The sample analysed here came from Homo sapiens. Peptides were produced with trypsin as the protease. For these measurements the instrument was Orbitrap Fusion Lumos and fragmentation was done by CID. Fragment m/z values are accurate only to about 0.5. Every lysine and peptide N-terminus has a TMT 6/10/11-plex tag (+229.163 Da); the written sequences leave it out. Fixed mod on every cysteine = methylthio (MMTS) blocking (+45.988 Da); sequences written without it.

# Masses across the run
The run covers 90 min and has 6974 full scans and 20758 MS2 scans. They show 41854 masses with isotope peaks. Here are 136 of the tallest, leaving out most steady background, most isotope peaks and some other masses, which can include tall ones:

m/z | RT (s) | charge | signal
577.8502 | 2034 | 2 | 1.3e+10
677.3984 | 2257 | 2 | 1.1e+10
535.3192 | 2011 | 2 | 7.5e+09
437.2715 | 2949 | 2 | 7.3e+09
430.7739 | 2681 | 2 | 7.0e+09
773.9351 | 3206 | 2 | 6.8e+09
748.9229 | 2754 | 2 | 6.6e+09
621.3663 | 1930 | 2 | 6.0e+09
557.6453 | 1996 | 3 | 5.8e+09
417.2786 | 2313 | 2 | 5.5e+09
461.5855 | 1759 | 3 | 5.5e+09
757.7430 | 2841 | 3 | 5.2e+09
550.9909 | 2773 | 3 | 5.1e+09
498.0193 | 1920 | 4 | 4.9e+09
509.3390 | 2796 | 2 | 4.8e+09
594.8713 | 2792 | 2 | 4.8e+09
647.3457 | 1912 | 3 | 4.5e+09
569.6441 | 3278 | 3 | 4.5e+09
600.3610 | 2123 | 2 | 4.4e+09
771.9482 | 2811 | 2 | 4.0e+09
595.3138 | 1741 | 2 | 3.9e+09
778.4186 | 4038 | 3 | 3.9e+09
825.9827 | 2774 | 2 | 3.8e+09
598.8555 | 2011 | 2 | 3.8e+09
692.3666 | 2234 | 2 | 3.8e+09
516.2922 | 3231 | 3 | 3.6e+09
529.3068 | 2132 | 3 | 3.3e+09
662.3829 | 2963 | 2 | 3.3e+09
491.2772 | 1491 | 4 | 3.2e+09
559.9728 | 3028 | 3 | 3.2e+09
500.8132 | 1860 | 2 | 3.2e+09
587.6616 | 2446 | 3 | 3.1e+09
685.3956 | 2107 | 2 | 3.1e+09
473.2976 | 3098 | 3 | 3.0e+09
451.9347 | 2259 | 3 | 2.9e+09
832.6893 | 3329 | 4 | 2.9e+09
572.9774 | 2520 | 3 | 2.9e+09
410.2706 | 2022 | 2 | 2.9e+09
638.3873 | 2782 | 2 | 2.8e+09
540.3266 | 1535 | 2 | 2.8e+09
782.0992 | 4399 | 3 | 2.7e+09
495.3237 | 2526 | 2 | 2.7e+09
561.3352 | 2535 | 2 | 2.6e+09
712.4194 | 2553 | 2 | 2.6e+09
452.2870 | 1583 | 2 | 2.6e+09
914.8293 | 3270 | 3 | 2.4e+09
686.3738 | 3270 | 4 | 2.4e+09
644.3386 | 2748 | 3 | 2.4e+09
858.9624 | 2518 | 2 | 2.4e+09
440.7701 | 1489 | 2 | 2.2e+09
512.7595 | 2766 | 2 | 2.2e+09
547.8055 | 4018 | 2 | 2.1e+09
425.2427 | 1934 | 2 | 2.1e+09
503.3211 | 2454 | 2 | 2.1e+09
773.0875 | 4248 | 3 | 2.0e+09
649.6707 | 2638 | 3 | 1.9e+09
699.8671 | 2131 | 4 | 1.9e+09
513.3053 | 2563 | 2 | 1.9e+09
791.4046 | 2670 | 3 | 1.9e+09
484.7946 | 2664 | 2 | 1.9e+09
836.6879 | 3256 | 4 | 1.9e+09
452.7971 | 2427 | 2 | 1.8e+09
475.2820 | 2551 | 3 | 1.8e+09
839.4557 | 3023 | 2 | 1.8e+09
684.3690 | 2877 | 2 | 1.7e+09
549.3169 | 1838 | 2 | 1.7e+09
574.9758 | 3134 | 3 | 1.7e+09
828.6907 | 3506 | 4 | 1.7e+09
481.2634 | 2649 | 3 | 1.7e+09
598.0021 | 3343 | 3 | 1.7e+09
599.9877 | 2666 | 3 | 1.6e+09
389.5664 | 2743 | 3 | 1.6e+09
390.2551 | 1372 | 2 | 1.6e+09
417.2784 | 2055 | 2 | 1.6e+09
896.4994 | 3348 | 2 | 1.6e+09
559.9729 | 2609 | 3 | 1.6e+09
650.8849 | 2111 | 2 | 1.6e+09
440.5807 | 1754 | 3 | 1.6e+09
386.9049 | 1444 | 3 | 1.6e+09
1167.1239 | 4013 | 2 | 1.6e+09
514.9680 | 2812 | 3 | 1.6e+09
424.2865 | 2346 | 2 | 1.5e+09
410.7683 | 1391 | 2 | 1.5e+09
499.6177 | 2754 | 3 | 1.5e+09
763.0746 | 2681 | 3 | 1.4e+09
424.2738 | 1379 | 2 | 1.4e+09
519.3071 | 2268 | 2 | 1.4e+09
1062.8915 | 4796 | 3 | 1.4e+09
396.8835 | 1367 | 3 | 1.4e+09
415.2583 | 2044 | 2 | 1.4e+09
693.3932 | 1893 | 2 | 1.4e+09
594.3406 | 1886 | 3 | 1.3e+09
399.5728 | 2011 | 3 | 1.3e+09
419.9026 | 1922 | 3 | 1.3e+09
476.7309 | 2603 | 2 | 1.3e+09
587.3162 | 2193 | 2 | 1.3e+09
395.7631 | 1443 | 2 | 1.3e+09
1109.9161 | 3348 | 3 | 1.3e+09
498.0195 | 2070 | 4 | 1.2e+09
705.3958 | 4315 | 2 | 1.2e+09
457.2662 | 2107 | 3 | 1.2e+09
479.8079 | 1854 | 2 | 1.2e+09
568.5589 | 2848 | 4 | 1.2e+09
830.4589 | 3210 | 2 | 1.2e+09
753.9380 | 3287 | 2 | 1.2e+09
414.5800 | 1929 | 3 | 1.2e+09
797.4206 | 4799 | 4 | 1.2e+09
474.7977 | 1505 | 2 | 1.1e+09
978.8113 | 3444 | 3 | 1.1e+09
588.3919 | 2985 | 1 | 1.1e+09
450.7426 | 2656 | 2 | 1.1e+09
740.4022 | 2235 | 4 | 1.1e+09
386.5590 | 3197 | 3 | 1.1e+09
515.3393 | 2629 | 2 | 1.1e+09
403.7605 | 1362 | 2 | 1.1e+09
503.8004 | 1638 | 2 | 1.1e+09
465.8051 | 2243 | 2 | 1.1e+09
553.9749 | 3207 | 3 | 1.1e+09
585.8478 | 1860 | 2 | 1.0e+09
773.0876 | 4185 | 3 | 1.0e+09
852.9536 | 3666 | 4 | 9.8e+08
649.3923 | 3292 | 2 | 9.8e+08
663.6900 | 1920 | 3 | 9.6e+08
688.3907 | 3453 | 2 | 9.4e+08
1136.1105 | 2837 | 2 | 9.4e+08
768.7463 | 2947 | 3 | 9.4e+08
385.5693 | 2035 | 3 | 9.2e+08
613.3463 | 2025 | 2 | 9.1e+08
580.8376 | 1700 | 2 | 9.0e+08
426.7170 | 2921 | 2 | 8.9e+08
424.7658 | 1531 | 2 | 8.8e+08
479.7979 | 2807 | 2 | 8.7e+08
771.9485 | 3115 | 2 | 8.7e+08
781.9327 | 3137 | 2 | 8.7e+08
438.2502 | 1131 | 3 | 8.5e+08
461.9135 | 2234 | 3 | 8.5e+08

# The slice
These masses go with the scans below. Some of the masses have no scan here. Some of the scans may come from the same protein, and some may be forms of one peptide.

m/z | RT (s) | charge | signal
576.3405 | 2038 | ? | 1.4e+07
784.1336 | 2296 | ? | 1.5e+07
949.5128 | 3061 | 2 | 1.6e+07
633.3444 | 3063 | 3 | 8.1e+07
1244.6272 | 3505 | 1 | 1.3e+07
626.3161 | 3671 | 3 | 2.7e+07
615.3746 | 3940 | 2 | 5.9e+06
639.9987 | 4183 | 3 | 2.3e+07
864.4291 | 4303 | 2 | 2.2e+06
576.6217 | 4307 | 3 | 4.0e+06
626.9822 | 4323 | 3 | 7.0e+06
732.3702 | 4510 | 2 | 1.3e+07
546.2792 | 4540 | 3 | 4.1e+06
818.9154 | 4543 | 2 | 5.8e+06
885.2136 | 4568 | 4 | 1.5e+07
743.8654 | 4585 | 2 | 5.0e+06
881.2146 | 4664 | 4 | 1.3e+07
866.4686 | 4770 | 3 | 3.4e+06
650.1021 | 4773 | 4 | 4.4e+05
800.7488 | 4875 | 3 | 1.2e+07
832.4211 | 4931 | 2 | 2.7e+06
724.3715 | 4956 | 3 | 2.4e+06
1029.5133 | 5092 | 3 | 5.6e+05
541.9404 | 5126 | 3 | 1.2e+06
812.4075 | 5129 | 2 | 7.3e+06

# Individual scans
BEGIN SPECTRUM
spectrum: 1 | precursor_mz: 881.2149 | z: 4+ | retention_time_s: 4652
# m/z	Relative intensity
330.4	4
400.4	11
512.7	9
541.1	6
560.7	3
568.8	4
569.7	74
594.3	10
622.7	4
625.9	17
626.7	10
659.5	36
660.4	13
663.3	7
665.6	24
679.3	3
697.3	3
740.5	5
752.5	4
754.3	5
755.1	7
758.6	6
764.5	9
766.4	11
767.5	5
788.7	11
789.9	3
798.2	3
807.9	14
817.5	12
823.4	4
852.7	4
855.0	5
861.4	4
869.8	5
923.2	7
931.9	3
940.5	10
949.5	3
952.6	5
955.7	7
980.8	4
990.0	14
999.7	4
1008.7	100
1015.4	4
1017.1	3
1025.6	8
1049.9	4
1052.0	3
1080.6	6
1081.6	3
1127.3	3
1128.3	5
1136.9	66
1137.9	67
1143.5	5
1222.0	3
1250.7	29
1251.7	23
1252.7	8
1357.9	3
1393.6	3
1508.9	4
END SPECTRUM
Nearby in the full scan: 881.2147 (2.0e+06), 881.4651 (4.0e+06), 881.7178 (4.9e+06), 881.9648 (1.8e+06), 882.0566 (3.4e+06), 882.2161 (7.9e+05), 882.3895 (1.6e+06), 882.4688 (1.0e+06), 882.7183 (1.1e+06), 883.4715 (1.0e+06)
Interpretation: GIP[Oxidation]GPVGEQGLP[Oxidation]GSP[Oxidation]GPDGPP[Oxidation]GPMGPPGLP[Oxidation]GLK
How sure: long shot, 20%
Competing matches: GIP[Oxidation]GPVGEQGLP[Oxidation]GSP[Oxidation]GPDGPPGPMGPP[Oxidation]GLP[Oxidation]GLK - long shot, 10%; GIP[Oxidation]GPVGEQGLP[Oxidation]GSP[Oxidation]GPDGPPGPM[Oxidation]GPPGLP[Oxidation]GLK - long shot, 5%; something unlisted - likely, 65%
The site of the modification is ambiguous.
Annotation (first sequence): 330.4 = y4++, 400.4 = b2, 512.7 = y8++, 625.9 = b11++, 659.5 = y4, 660.4 = y4 isotope, 766.4 = b6, 767.5 = b6 isotope, 788.7 = y14++, 823.4 = b7, 923.2 = y17++, 952.6 = b8, 1136.9 = y22++, 1250.7 = b11, 1251.7 = b11 isotope

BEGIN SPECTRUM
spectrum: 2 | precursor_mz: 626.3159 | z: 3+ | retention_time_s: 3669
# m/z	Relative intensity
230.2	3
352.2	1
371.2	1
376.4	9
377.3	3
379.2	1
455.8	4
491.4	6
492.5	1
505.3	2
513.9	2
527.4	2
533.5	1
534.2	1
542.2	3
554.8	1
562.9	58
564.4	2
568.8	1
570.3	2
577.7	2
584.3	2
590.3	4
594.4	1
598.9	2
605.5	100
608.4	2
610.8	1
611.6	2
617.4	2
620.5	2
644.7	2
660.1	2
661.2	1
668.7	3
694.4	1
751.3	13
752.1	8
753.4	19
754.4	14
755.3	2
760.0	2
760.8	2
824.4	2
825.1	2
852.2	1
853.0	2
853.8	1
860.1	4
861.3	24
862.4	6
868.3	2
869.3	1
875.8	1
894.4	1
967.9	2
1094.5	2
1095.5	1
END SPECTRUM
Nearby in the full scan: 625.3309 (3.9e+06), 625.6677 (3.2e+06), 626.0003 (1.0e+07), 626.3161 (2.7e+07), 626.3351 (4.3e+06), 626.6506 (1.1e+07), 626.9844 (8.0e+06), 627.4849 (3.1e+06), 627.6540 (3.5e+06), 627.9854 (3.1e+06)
Interpretation: CYPDRVDYVDK
How sure: near certain, 99%
Annotation: 376.4 = y1, 455.8 = b5++, 491.4 = y2, 492.5 = y2 isotope, 505.3 = b6++, 542.2 = b2, 590.3 = y3, 668.7 = y9++, 751.3 = b10++, 753.4 = y4

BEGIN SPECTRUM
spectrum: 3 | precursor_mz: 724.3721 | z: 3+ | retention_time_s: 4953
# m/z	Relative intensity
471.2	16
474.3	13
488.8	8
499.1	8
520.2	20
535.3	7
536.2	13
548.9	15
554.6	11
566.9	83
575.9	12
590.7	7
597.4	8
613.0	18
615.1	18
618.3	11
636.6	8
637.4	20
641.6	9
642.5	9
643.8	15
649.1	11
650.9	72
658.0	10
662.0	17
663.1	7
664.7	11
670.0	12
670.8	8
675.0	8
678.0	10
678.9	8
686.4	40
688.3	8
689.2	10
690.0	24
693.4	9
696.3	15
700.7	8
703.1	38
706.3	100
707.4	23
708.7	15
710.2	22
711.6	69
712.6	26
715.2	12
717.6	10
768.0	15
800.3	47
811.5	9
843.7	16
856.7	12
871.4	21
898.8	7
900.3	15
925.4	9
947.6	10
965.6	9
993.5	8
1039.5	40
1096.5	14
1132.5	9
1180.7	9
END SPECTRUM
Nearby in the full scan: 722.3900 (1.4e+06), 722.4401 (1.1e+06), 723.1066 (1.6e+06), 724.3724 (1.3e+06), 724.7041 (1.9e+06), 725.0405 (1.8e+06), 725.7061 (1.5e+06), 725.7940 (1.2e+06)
Interpretation: TIVADAM[Oxidation]QGPAAYSDLFR
How sure: very likely, 90%
Annotation: 520.2 = y9++, 548.9 = y10++, 566.9 = b9++, 613.0 = y11++, 637.4 = y5, 650.9 = b11++, 686.4 = y12++ or b12++, 768.0 = b13++, 800.3 = y6, 811.5 = b14++, 871.4 = y7, 925.4 = y8-NH3 or b16++, 947.6 = b7, 1039.5 = y9, 1096.5 = y10, 1132.5 = b9

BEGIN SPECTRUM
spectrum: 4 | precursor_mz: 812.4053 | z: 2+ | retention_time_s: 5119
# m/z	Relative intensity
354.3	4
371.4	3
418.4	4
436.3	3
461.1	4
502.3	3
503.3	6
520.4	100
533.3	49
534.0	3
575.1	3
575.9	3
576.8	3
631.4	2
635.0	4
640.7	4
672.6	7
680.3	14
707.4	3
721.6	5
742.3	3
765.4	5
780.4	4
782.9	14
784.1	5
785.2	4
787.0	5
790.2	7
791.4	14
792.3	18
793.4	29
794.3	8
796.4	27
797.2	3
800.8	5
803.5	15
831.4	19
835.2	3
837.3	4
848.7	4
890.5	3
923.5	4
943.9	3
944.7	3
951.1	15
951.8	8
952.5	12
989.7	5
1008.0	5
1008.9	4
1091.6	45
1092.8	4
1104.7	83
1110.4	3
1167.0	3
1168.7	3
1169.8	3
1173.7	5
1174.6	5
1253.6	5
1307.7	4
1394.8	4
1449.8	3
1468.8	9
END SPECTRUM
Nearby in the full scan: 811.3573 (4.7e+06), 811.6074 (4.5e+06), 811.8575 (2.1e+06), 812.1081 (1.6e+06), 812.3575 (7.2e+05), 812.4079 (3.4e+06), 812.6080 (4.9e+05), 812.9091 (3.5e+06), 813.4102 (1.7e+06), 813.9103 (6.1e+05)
Interpretation: STDFLPVDCPVR
How sure: near certain, 99%
Annotation: 354.3 = y3-NH3, 371.4 = y3, 418.4 = b2, 502.3 = y4-H2O, 503.3 = y4-NH3, 520.4 = y4, 533.3 = b3, 680.3 = b4, 765.4 = a5, 793.4 = b5, 794.3 = b5 isotope, 803.5 = precursor-H2O++, 831.4 = y7, 890.5 = b6, 989.7 = b7, 1091.6 = y9, 1104.7 = b8, 1253.6 = b9, 1307.7 = y11, 1449.8 = b11

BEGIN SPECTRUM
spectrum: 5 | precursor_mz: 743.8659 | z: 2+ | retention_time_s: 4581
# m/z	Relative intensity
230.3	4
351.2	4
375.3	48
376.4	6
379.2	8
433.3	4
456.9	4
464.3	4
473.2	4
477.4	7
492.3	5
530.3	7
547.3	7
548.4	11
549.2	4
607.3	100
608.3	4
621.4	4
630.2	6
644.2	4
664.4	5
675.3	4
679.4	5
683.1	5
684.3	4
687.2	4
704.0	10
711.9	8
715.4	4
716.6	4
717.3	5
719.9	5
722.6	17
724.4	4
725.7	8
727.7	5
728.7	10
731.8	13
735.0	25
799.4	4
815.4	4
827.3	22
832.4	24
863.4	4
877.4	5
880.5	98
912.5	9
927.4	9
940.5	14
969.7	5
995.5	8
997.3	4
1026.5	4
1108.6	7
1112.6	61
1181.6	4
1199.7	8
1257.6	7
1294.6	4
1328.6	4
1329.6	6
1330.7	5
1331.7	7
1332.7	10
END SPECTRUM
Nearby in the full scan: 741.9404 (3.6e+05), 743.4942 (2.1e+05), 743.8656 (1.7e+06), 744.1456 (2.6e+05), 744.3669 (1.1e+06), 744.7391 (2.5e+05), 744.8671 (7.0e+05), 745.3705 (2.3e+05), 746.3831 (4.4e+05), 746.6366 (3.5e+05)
Interpretation: CLDGYIGDSIR
How sure: near certain, 99%
Annotation: 351.2 = a1, 375.3 = y3, 376.4 = y3 isotope, 379.2 = b1, 464.3 = a2, 473.2 = y4-NH3, 492.3 = b2, 530.3 = y5-NH3, 547.3 = y5, 607.3 = b3, 608.3 = b3 isotope, 664.4 = b4, 735.0 = precursor-H2O++, 799.4 = a5, 827.3 = b5, 863.4 = y8-NH3, 880.5 = y8, 912.5 = a6, 940.5 = b6, 995.5 = y9, 1108.6 = y10, 1112.6 = b8, 1181.6 = b9-H2O, 1199.7 = b9, 1294.6 = b10-H2O

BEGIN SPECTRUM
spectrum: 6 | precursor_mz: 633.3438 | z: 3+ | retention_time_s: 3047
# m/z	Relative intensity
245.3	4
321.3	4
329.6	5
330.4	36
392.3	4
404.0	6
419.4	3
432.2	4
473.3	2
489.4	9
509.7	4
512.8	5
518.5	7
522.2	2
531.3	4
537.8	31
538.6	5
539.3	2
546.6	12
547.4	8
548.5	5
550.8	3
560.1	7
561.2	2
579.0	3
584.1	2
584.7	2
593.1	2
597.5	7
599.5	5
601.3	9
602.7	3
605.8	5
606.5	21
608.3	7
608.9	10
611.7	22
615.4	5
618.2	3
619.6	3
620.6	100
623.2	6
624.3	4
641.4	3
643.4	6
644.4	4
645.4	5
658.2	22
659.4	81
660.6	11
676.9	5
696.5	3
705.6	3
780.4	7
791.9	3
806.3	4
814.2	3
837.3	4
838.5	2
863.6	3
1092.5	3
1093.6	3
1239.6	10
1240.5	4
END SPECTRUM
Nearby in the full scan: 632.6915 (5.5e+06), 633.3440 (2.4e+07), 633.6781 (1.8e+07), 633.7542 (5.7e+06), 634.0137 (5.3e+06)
Interpretation: GPNGPQGPTGFP[Oxidation]GP[Oxidation]K
How sure: very likely, 90%
Annotation: 330.4 = y4++, 419.4 = b7++, 432.2 = y6++, 489.4 = y2, 531.3 = y8++, 537.8 = b10-H2O++, 546.6 = b10++, 611.7 = b11-H2O++, 620.6 = b11++, 641.4 = y4-H2O, 659.4 = y4, 660.6 = y4 isotope, 676.9 = b12++, 780.4 = b6, 863.6 = y6, 1092.5 = b10, 1093.6 = b10 isotope, 1239.6 = b11, 1240.5 = b11 isotope

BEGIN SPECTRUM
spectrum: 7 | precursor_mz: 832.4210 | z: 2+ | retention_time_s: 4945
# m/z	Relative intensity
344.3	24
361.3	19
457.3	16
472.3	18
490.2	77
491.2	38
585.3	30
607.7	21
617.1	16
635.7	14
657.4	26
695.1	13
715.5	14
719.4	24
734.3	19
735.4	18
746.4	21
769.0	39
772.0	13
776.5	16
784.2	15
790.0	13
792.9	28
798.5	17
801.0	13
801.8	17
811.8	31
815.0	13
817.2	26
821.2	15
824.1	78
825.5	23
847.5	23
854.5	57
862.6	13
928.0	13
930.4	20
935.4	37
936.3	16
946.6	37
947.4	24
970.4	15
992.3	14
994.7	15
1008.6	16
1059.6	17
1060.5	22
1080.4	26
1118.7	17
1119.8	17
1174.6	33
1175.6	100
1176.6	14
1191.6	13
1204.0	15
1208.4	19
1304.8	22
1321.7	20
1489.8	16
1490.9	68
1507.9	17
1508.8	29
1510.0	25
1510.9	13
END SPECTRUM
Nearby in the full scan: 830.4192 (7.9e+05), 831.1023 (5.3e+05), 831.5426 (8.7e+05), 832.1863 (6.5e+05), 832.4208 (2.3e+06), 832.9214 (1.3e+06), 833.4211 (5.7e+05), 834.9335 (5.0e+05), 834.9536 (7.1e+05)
Interpretation: NLQCLVIDEADR
How sure: near certain, 99%
Annotation: 344.3 = b1, 361.3 = y3, 457.3 = b2, 490.2 = y4, 585.3 = b3, 734.3 = b4, 817.2 = y7, 847.5 = b5, 930.4 = y8, 946.6 = b6, 1059.6 = b7, 1174.6 = b8, 1489.8 = b11

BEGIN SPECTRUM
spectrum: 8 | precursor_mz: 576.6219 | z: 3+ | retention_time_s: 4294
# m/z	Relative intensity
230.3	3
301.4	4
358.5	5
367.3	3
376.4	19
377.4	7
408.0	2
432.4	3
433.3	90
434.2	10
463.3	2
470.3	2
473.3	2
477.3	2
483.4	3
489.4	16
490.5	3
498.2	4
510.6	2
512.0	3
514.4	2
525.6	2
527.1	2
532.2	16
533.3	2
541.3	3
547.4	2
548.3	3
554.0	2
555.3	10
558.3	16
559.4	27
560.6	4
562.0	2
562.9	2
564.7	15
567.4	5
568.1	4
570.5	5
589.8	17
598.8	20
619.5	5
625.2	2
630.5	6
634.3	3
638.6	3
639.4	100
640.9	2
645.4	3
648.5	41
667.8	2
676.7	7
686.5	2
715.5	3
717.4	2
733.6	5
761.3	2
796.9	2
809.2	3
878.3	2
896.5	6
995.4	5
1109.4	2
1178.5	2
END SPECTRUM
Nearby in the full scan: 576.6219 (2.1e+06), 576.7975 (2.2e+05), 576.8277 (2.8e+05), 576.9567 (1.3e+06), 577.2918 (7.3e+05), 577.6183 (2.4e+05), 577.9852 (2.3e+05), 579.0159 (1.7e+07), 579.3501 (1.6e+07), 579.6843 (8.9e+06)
Interpretation: CDEWSVNSVGK
How sure: near certain, 99%
Annotation: 367.3 = y5++, 376.4 = y1, 377.4 = y1 isotope, 433.3 = y2, 434.2 = y2 isotope, 489.4 = b6-H2O++, 532.2 = y3, 533.3 = y3 isotope, 555.3 = b7++, 589.8 = b8-H2O++, 598.8 = b8++, 619.5 = y4, 639.4 = b9-H2O++, 648.5 = b9++, 733.6 = y5, 896.5 = b5, 995.4 = b6

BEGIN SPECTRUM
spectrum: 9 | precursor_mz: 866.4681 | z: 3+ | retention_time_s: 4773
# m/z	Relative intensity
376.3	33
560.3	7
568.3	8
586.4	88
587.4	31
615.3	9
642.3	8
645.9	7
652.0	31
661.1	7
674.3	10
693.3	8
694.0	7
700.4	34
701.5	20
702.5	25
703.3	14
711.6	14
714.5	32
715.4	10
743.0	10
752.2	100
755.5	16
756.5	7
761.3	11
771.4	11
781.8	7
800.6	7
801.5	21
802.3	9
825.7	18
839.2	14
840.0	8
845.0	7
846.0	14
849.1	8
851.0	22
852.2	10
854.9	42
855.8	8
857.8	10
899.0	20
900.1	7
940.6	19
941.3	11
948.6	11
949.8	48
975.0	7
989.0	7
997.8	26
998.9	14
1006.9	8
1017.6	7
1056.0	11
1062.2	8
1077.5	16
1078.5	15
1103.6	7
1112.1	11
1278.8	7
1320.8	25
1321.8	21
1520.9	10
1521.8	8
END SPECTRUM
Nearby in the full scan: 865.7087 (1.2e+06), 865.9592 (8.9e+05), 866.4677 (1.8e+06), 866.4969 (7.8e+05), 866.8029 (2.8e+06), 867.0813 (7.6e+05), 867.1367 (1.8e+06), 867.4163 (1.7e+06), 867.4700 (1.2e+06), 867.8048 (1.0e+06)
Interpretation: GTQVVGSDM[Oxidation]TVTVEFTNPLK
How sure: near certain, 99%
Annotation: 376.3 = y1, 586.4 = y3, 587.4 = y3 isotope, 615.3 = b4, 652.0 = b11-H2O++, 661.1 = b11++, 700.4 = y4, 701.5 = y4 isotope, 702.5 = b12-H2O++, 711.6 = b12++, 714.5 = b5, 715.4 = b5 isotope, 752.2 = b13-H2O++, 761.3 = b13++, 771.4 = b6, 801.5 = y5, 802.3 = y5 isotope, 825.7 = b14++, 899.0 = b15++, 940.6 = b16-H2O++, 948.6 = y6, 949.8 = b16++, 1006.9 = b17++, 1077.5 = y7, 1103.6 = b9-NH3, 1320.8 = b11, 1321.8 = b11 isotope, 1520.9 = b13, 1521.8 = b13 isotope

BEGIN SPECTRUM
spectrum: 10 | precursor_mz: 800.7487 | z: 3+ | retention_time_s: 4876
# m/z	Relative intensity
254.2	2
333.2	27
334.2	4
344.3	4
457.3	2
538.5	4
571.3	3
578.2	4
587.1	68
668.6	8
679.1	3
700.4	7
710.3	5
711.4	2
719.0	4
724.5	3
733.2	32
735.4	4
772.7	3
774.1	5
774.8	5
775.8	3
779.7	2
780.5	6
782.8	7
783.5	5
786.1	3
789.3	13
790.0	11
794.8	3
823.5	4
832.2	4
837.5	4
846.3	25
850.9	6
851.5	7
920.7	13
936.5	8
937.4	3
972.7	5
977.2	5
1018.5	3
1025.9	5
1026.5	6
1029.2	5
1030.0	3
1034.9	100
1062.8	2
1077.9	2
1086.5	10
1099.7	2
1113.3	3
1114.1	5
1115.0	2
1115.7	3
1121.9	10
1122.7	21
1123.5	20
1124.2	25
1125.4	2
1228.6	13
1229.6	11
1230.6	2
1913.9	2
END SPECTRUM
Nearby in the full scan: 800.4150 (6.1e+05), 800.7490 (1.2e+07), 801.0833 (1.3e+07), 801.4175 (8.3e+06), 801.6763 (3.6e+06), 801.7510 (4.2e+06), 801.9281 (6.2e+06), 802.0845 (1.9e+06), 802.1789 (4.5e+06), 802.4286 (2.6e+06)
Interpretation: NLNEKDYELLCLDGTR
How sure: near certain, 99%
Annotation: 333.2 = y3, 344.3 = b1, 457.3 = b2, 571.3 = b3, 587.1 = b6++, 668.6 = b7++, 700.4 = b4, 710.3 = y6, 711.4 = y6 isotope, 733.2 = b8++, 780.5 = b9-H2O++, 789.3 = b9++, 823.5 = y7, 846.3 = b10++, 850.9 = y12++, 920.7 = b11++, 936.5 = y8, 937.4 = y8 isotope, 972.7 = y14++, 977.2 = b12++, 1029.2 = y15++, 1034.9 = b13++, 1228.6 = y10, 1229.6 = y10 isotope

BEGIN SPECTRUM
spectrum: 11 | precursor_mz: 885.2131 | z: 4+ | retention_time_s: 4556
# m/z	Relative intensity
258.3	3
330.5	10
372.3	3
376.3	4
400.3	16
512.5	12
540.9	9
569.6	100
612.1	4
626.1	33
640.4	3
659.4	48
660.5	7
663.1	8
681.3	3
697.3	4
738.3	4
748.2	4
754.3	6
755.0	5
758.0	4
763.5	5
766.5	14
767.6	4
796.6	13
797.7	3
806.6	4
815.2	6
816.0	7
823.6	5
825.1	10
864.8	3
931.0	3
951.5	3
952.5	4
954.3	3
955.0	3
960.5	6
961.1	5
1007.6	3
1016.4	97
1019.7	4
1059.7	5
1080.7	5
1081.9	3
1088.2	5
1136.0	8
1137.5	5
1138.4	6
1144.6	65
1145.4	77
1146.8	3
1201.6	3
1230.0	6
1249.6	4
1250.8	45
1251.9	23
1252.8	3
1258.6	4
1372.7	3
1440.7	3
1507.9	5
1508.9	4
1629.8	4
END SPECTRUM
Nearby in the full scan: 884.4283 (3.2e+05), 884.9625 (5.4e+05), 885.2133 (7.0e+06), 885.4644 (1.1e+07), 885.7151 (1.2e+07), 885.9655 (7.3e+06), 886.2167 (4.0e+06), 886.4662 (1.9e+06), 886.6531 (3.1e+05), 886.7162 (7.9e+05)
Interpretation: GIP[Oxidation]GPVGEQGLP[Oxidation]GSP[Oxidation]GPDGPP[Oxidation]GPM[Oxidation]GPPGLP[Oxidation]GLK
How sure: toss-up, 40%
Competing matches: GIP[Oxidation]GPVGEQGLP[Oxidation]GSP[Oxidation]GPDGPP[Oxidation]GP[Oxidation]MGPPGLP[Oxidation]GLK - long shot, 15%; GIP[Oxidation]GPVGEQGLP[Oxidation]GSP[Oxidation]GPDGPP[Oxidation]GPMGPP[Oxidation]GLP[Oxidation]GLK - long shot, 10%; something unlisted - long shot, 35%
The site of the modification is ambiguous.
Annotation (first sequence): 330.5 = y4++, 372.3 = a2, 376.3 = y1, 400.3 = b2, 512.5 = y8++, 540.9 = y9++ or b9++, 569.6 = b10++, 626.1 = b11++, 659.4 = y4, 660.5 = y4 isotope, 663.1 = y11++, 748.2 = y13++, 766.5 = b6, 767.6 = b6 isotope, 796.6 = y14++, 823.6 = b7, 825.1 = y15++, 931.0 = y17++, 952.5 = b8, 1016.4 = y19++, 1059.7 = y20++, 1088.2 = y21++, 1137.5 = b10, 1144.6 = y22++, 1250.8 = b11, 1251.9 = b11 isotope, 1507.9 = b14, 1508.9 = b14 isotope

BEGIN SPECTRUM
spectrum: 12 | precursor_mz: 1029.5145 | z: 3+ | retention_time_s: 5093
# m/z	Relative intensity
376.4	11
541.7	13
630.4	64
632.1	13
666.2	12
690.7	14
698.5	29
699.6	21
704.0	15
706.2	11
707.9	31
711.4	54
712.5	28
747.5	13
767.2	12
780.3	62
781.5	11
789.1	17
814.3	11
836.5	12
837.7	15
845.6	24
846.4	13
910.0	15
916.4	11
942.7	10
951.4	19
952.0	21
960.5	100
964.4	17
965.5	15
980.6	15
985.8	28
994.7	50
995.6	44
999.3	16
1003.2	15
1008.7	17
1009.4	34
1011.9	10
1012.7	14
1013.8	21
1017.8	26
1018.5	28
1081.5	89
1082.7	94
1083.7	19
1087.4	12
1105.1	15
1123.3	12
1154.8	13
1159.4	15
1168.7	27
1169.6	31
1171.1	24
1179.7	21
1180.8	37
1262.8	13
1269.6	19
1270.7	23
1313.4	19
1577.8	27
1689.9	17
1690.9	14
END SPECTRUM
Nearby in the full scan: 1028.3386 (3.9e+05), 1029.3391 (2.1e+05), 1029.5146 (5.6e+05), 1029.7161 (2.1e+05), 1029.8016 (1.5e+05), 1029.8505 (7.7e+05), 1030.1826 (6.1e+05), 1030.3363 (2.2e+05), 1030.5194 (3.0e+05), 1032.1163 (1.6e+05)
Interpretation: TIEDFESM[Oxidation]NTYLQTSPSSVFTSK
How sure: very likely, 90%
Annotation: 376.4 = y1, 711.4 = y4, 712.5 = y4 isotope, 789.1 = b11++, 836.5 = b12-H2O++, 837.7 = y13++, 845.6 = b12++, 964.4 = b6, 994.7 = b15-H2O++, 1018.5 = y16++, 1081.5 = y8, 1168.7 = y9, 1179.7 = b19-H2O++, 1269.6 = y10, 1689.9 = b12, 1690.9 = b12 isotope

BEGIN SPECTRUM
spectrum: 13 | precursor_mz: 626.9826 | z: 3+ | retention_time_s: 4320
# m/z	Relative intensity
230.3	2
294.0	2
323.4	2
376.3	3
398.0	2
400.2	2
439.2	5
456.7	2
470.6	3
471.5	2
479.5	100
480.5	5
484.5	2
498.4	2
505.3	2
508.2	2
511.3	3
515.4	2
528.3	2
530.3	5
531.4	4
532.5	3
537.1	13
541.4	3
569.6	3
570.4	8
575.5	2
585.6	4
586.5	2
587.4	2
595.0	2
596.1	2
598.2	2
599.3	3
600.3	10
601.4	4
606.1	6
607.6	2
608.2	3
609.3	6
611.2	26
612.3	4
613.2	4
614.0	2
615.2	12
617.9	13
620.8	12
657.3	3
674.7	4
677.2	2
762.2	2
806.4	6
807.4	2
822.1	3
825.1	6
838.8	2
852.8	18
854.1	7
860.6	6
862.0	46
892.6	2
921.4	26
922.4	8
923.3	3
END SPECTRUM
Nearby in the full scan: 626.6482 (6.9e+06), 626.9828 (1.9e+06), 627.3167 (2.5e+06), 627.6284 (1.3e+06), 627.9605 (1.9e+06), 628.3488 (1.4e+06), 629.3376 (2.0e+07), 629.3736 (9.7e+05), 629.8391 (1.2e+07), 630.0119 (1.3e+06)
Interpretation: GNEFEDYCLKR via the M+1 peak
How sure: near certain, 99%
Annotation: 479.5 = y5++, 530.3 = b3, 537.1 = y6++, 620.8 = precursor-H2O+++, 677.2 = b4, 806.4 = b5, 807.4 = b5 isotope, 852.8 = b10++, 921.4 = b6, 922.4 = b6 isotope

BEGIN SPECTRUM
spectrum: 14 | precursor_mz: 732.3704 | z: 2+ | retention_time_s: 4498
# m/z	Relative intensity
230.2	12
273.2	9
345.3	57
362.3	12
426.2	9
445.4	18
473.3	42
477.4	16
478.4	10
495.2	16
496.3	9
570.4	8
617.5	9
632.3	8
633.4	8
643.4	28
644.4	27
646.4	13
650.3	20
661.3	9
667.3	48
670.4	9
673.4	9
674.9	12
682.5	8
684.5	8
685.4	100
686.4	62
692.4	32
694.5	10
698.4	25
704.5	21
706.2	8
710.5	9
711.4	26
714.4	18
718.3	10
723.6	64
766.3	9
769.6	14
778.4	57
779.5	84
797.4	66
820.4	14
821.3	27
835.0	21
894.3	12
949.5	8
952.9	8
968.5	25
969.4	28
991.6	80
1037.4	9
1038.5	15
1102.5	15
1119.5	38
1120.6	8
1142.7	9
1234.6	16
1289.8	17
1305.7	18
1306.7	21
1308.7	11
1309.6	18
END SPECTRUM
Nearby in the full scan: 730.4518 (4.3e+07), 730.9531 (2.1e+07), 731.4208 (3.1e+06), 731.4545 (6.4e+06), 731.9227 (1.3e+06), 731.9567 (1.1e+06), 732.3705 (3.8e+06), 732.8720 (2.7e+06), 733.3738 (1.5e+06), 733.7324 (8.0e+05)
Interpretation: DQPQVPCVFR
How sure: near certain, 99%
Annotation: 345.3 = b1, 445.4 = a2, 473.3 = b2, 650.3 = y5-NH3, 667.3 = y5, 670.4 = a4, 698.4 = b4, 723.6 = precursor-H2O++, 766.3 = y6, 779.5 = b5-H2O, 797.4 = b5, 991.6 = y8, 1102.5 = y9-NH3, 1119.5 = y9, 1120.6 = y9 isotope, 1142.7 = b8

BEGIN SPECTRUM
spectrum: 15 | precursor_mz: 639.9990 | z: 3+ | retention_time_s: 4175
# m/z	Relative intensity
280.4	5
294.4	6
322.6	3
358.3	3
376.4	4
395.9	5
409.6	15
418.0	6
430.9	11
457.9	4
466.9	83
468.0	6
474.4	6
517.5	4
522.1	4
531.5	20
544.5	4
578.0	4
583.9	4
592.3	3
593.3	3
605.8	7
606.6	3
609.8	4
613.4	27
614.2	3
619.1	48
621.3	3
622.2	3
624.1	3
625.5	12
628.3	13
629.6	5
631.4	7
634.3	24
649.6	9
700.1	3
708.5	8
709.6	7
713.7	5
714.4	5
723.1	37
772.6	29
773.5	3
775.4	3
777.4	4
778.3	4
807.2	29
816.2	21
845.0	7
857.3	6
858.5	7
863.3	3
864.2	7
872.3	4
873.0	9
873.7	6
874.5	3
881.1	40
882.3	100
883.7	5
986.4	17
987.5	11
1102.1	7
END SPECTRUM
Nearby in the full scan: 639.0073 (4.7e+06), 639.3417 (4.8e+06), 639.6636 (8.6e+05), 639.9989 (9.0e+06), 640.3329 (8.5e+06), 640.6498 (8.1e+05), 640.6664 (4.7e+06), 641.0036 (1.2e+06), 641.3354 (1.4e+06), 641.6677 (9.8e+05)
Interpretation: KTEDECSFVSLR
How sure: near certain, 99%
Annotation: 409.6 = b3++, 466.9 = b4++, 474.4 = y4, 531.5 = b5++, 605.8 = b6++, 621.3 = y5, 634.3 = precursor-H2O+++, 649.6 = b7++, 708.5 = y6, 723.1 = b8++, 772.6 = b9++, 807.2 = b10-H2O++, 816.2 = b10++, 857.3 = y7, 986.4 = y8, 987.5 = y8 isotope

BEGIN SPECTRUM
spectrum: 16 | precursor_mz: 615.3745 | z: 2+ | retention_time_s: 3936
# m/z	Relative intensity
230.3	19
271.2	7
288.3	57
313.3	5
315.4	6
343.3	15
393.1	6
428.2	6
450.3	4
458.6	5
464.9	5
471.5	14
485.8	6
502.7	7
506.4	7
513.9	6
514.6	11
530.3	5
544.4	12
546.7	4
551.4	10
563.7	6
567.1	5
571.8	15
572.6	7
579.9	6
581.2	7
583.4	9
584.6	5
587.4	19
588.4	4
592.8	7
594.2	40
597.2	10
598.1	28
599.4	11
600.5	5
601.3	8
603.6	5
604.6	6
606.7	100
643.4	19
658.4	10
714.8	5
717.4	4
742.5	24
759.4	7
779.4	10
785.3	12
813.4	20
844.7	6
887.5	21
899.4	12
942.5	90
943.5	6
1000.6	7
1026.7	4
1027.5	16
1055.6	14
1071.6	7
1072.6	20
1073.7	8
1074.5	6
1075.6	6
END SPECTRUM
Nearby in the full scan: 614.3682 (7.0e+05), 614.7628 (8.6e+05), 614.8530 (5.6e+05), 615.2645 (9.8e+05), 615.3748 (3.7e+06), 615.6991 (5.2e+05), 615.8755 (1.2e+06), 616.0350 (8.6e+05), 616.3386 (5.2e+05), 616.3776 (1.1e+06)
Interpretation: LQTAVAELR
How sure: near certain, 99%
Annotation: 271.2 = y2-NH3, 288.3 = y2, 315.4 = a1, 343.3 = b1, 471.5 = b2, 544.4 = a3, 587.4 = y5, 588.4 = y5 isotope, 606.7 = precursor-H2O++, 643.4 = b4, 658.4 = y6, 742.5 = b5, 759.4 = y7, 813.4 = b6, 887.5 = y8, 942.5 = b7, 943.5 = b7 isotope, 1055.6 = b8

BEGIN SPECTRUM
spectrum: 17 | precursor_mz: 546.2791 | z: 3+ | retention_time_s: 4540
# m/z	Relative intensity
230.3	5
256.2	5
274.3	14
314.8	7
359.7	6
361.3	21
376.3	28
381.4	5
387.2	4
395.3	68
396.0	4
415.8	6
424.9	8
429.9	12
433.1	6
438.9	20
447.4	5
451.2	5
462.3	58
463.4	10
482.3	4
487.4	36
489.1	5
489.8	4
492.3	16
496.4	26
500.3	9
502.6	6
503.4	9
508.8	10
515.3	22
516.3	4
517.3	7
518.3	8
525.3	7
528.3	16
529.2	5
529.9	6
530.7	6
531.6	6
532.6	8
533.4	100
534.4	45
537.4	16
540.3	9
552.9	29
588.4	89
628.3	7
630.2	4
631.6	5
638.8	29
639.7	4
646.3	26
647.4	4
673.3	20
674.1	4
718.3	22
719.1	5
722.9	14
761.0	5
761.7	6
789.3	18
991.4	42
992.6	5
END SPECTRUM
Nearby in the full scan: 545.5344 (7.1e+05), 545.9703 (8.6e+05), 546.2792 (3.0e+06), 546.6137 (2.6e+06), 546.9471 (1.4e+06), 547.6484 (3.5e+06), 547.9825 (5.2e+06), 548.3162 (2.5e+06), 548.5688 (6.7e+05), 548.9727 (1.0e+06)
Interpretation: LCPEASDIATSVR
How sure: near certain, 99%
Annotation: 256.2 = y2-H2O, 274.3 = y2, 361.3 = y3, 381.4 = y7++, 395.3 = b5++, 424.9 = y8++, 429.9 = b6-H2O++, 438.9 = b6++, 462.3 = y4, 463.4 = y4 isotope, 487.4 = b7-H2O++, 492.3 = b2, 496.4 = b7++, 515.3 = y5-H2O, 533.4 = y5, 534.4 = y5 isotope, 540.3 = precursor-H2O+++, 552.9 = b8++, 588.4 = b9++, 638.8 = b10++ or y12-H2O++, 646.3 = y6, 647.4 = y6 isotope, 673.3 = b11-H2O++, 718.3 = b4, 719.1 = b4 isotope, 722.9 = b12-H2O++, 789.3 = b5, 991.4 = b7, 992.6 = b7 isotope

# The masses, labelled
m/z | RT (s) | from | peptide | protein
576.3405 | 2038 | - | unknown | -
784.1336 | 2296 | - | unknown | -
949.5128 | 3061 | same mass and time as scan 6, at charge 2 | GPNGPQGPTGFP[Oxidation]GP[Oxidation]K | COL5A1
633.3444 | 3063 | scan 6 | GPNGPQGPTGFP[Oxidation]GP[Oxidation]K | COL5A1
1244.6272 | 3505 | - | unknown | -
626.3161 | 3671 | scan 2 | CYPDRVDYVDK | VPS35
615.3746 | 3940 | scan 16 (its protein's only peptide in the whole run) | LQTAVAELR | GAL3ST4 (rests on one peptide)
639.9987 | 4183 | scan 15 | KTEDECSFVSLR | RNF213
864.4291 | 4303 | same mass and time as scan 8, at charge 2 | CDEWSVNSVGK | TF
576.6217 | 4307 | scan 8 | CDEWSVNSVGK | TF
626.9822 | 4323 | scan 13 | GNEFEDYCLKR via the M+1 peak | DDX6
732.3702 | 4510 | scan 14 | DQPQVPCVFR | NAT1
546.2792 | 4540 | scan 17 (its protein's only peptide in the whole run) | LCPEASDIATSVR | RUFY1 (rests on one peptide)
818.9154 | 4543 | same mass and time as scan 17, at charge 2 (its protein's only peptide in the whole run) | LCPEASDIATSVR | RUFY1 (rests on one peptide)
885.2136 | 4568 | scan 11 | GIP[Oxidation]GPVGEQGLP[Oxidation]GSP[Oxidation]GPDGPP[Oxidation]GPM[Oxidation]GPPGLP[Oxidation]GLK (only a guess) | COL5A1, if the peptide is right
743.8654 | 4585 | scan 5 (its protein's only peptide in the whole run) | CLDGYIGDSIR | LAMA4 (rests on one peptide)
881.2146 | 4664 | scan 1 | GIP[Oxidation]GPVGEQGLP[Oxidation]GSP[Oxidation]GPDGPP[Oxidation]GPMGPPGLP[Oxidation]GLK (only a guess) | COL5A1, if the peptide is right
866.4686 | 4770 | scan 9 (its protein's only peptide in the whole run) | GTQVVGSDM[Oxidation]TVTVEFTNPLK | F13A1 (rests on one peptide)
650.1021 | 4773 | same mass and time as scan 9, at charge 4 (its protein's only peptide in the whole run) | GTQVVGSDM[Oxidation]TVTVEFTNPLK | F13A1 (rests on one peptide)
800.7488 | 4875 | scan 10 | NLNEKDYELLCLDGTR | TF
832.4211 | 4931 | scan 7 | NLQCLVIDEADR | DDX18
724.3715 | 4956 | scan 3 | TIVADAM[Oxidation]QGPAAYSDLFR | RNF213
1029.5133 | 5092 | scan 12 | TIEDFESM[Oxidation]NTYLQTSPSSVFTSK | NAT1
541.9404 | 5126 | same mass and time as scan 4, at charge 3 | STDFLPVDCPVR | RNF213
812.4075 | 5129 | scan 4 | STDFLPVDCPVR | RNF213

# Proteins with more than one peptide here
- Scans 3, 4 and 15: 3 peptides of E3 ubiquitin-protein ligase RNF213 (RNF213, Q63HN8). These scans cover residues 606-617, 2628-2639 and 2780-2797 of its 5207 residues.
- Scans 8 and 10: 2 peptides of Serotransferrin (TF, P02787). These scans cover residues 374-384 and 572-587 of its 698 residues.
- Scans 12 and 14: 2 peptides of Arylamine N-acetyltransferase 1 (NAT1, P18440). These scans cover residues 142-151 and 198-220 of its 290 residues.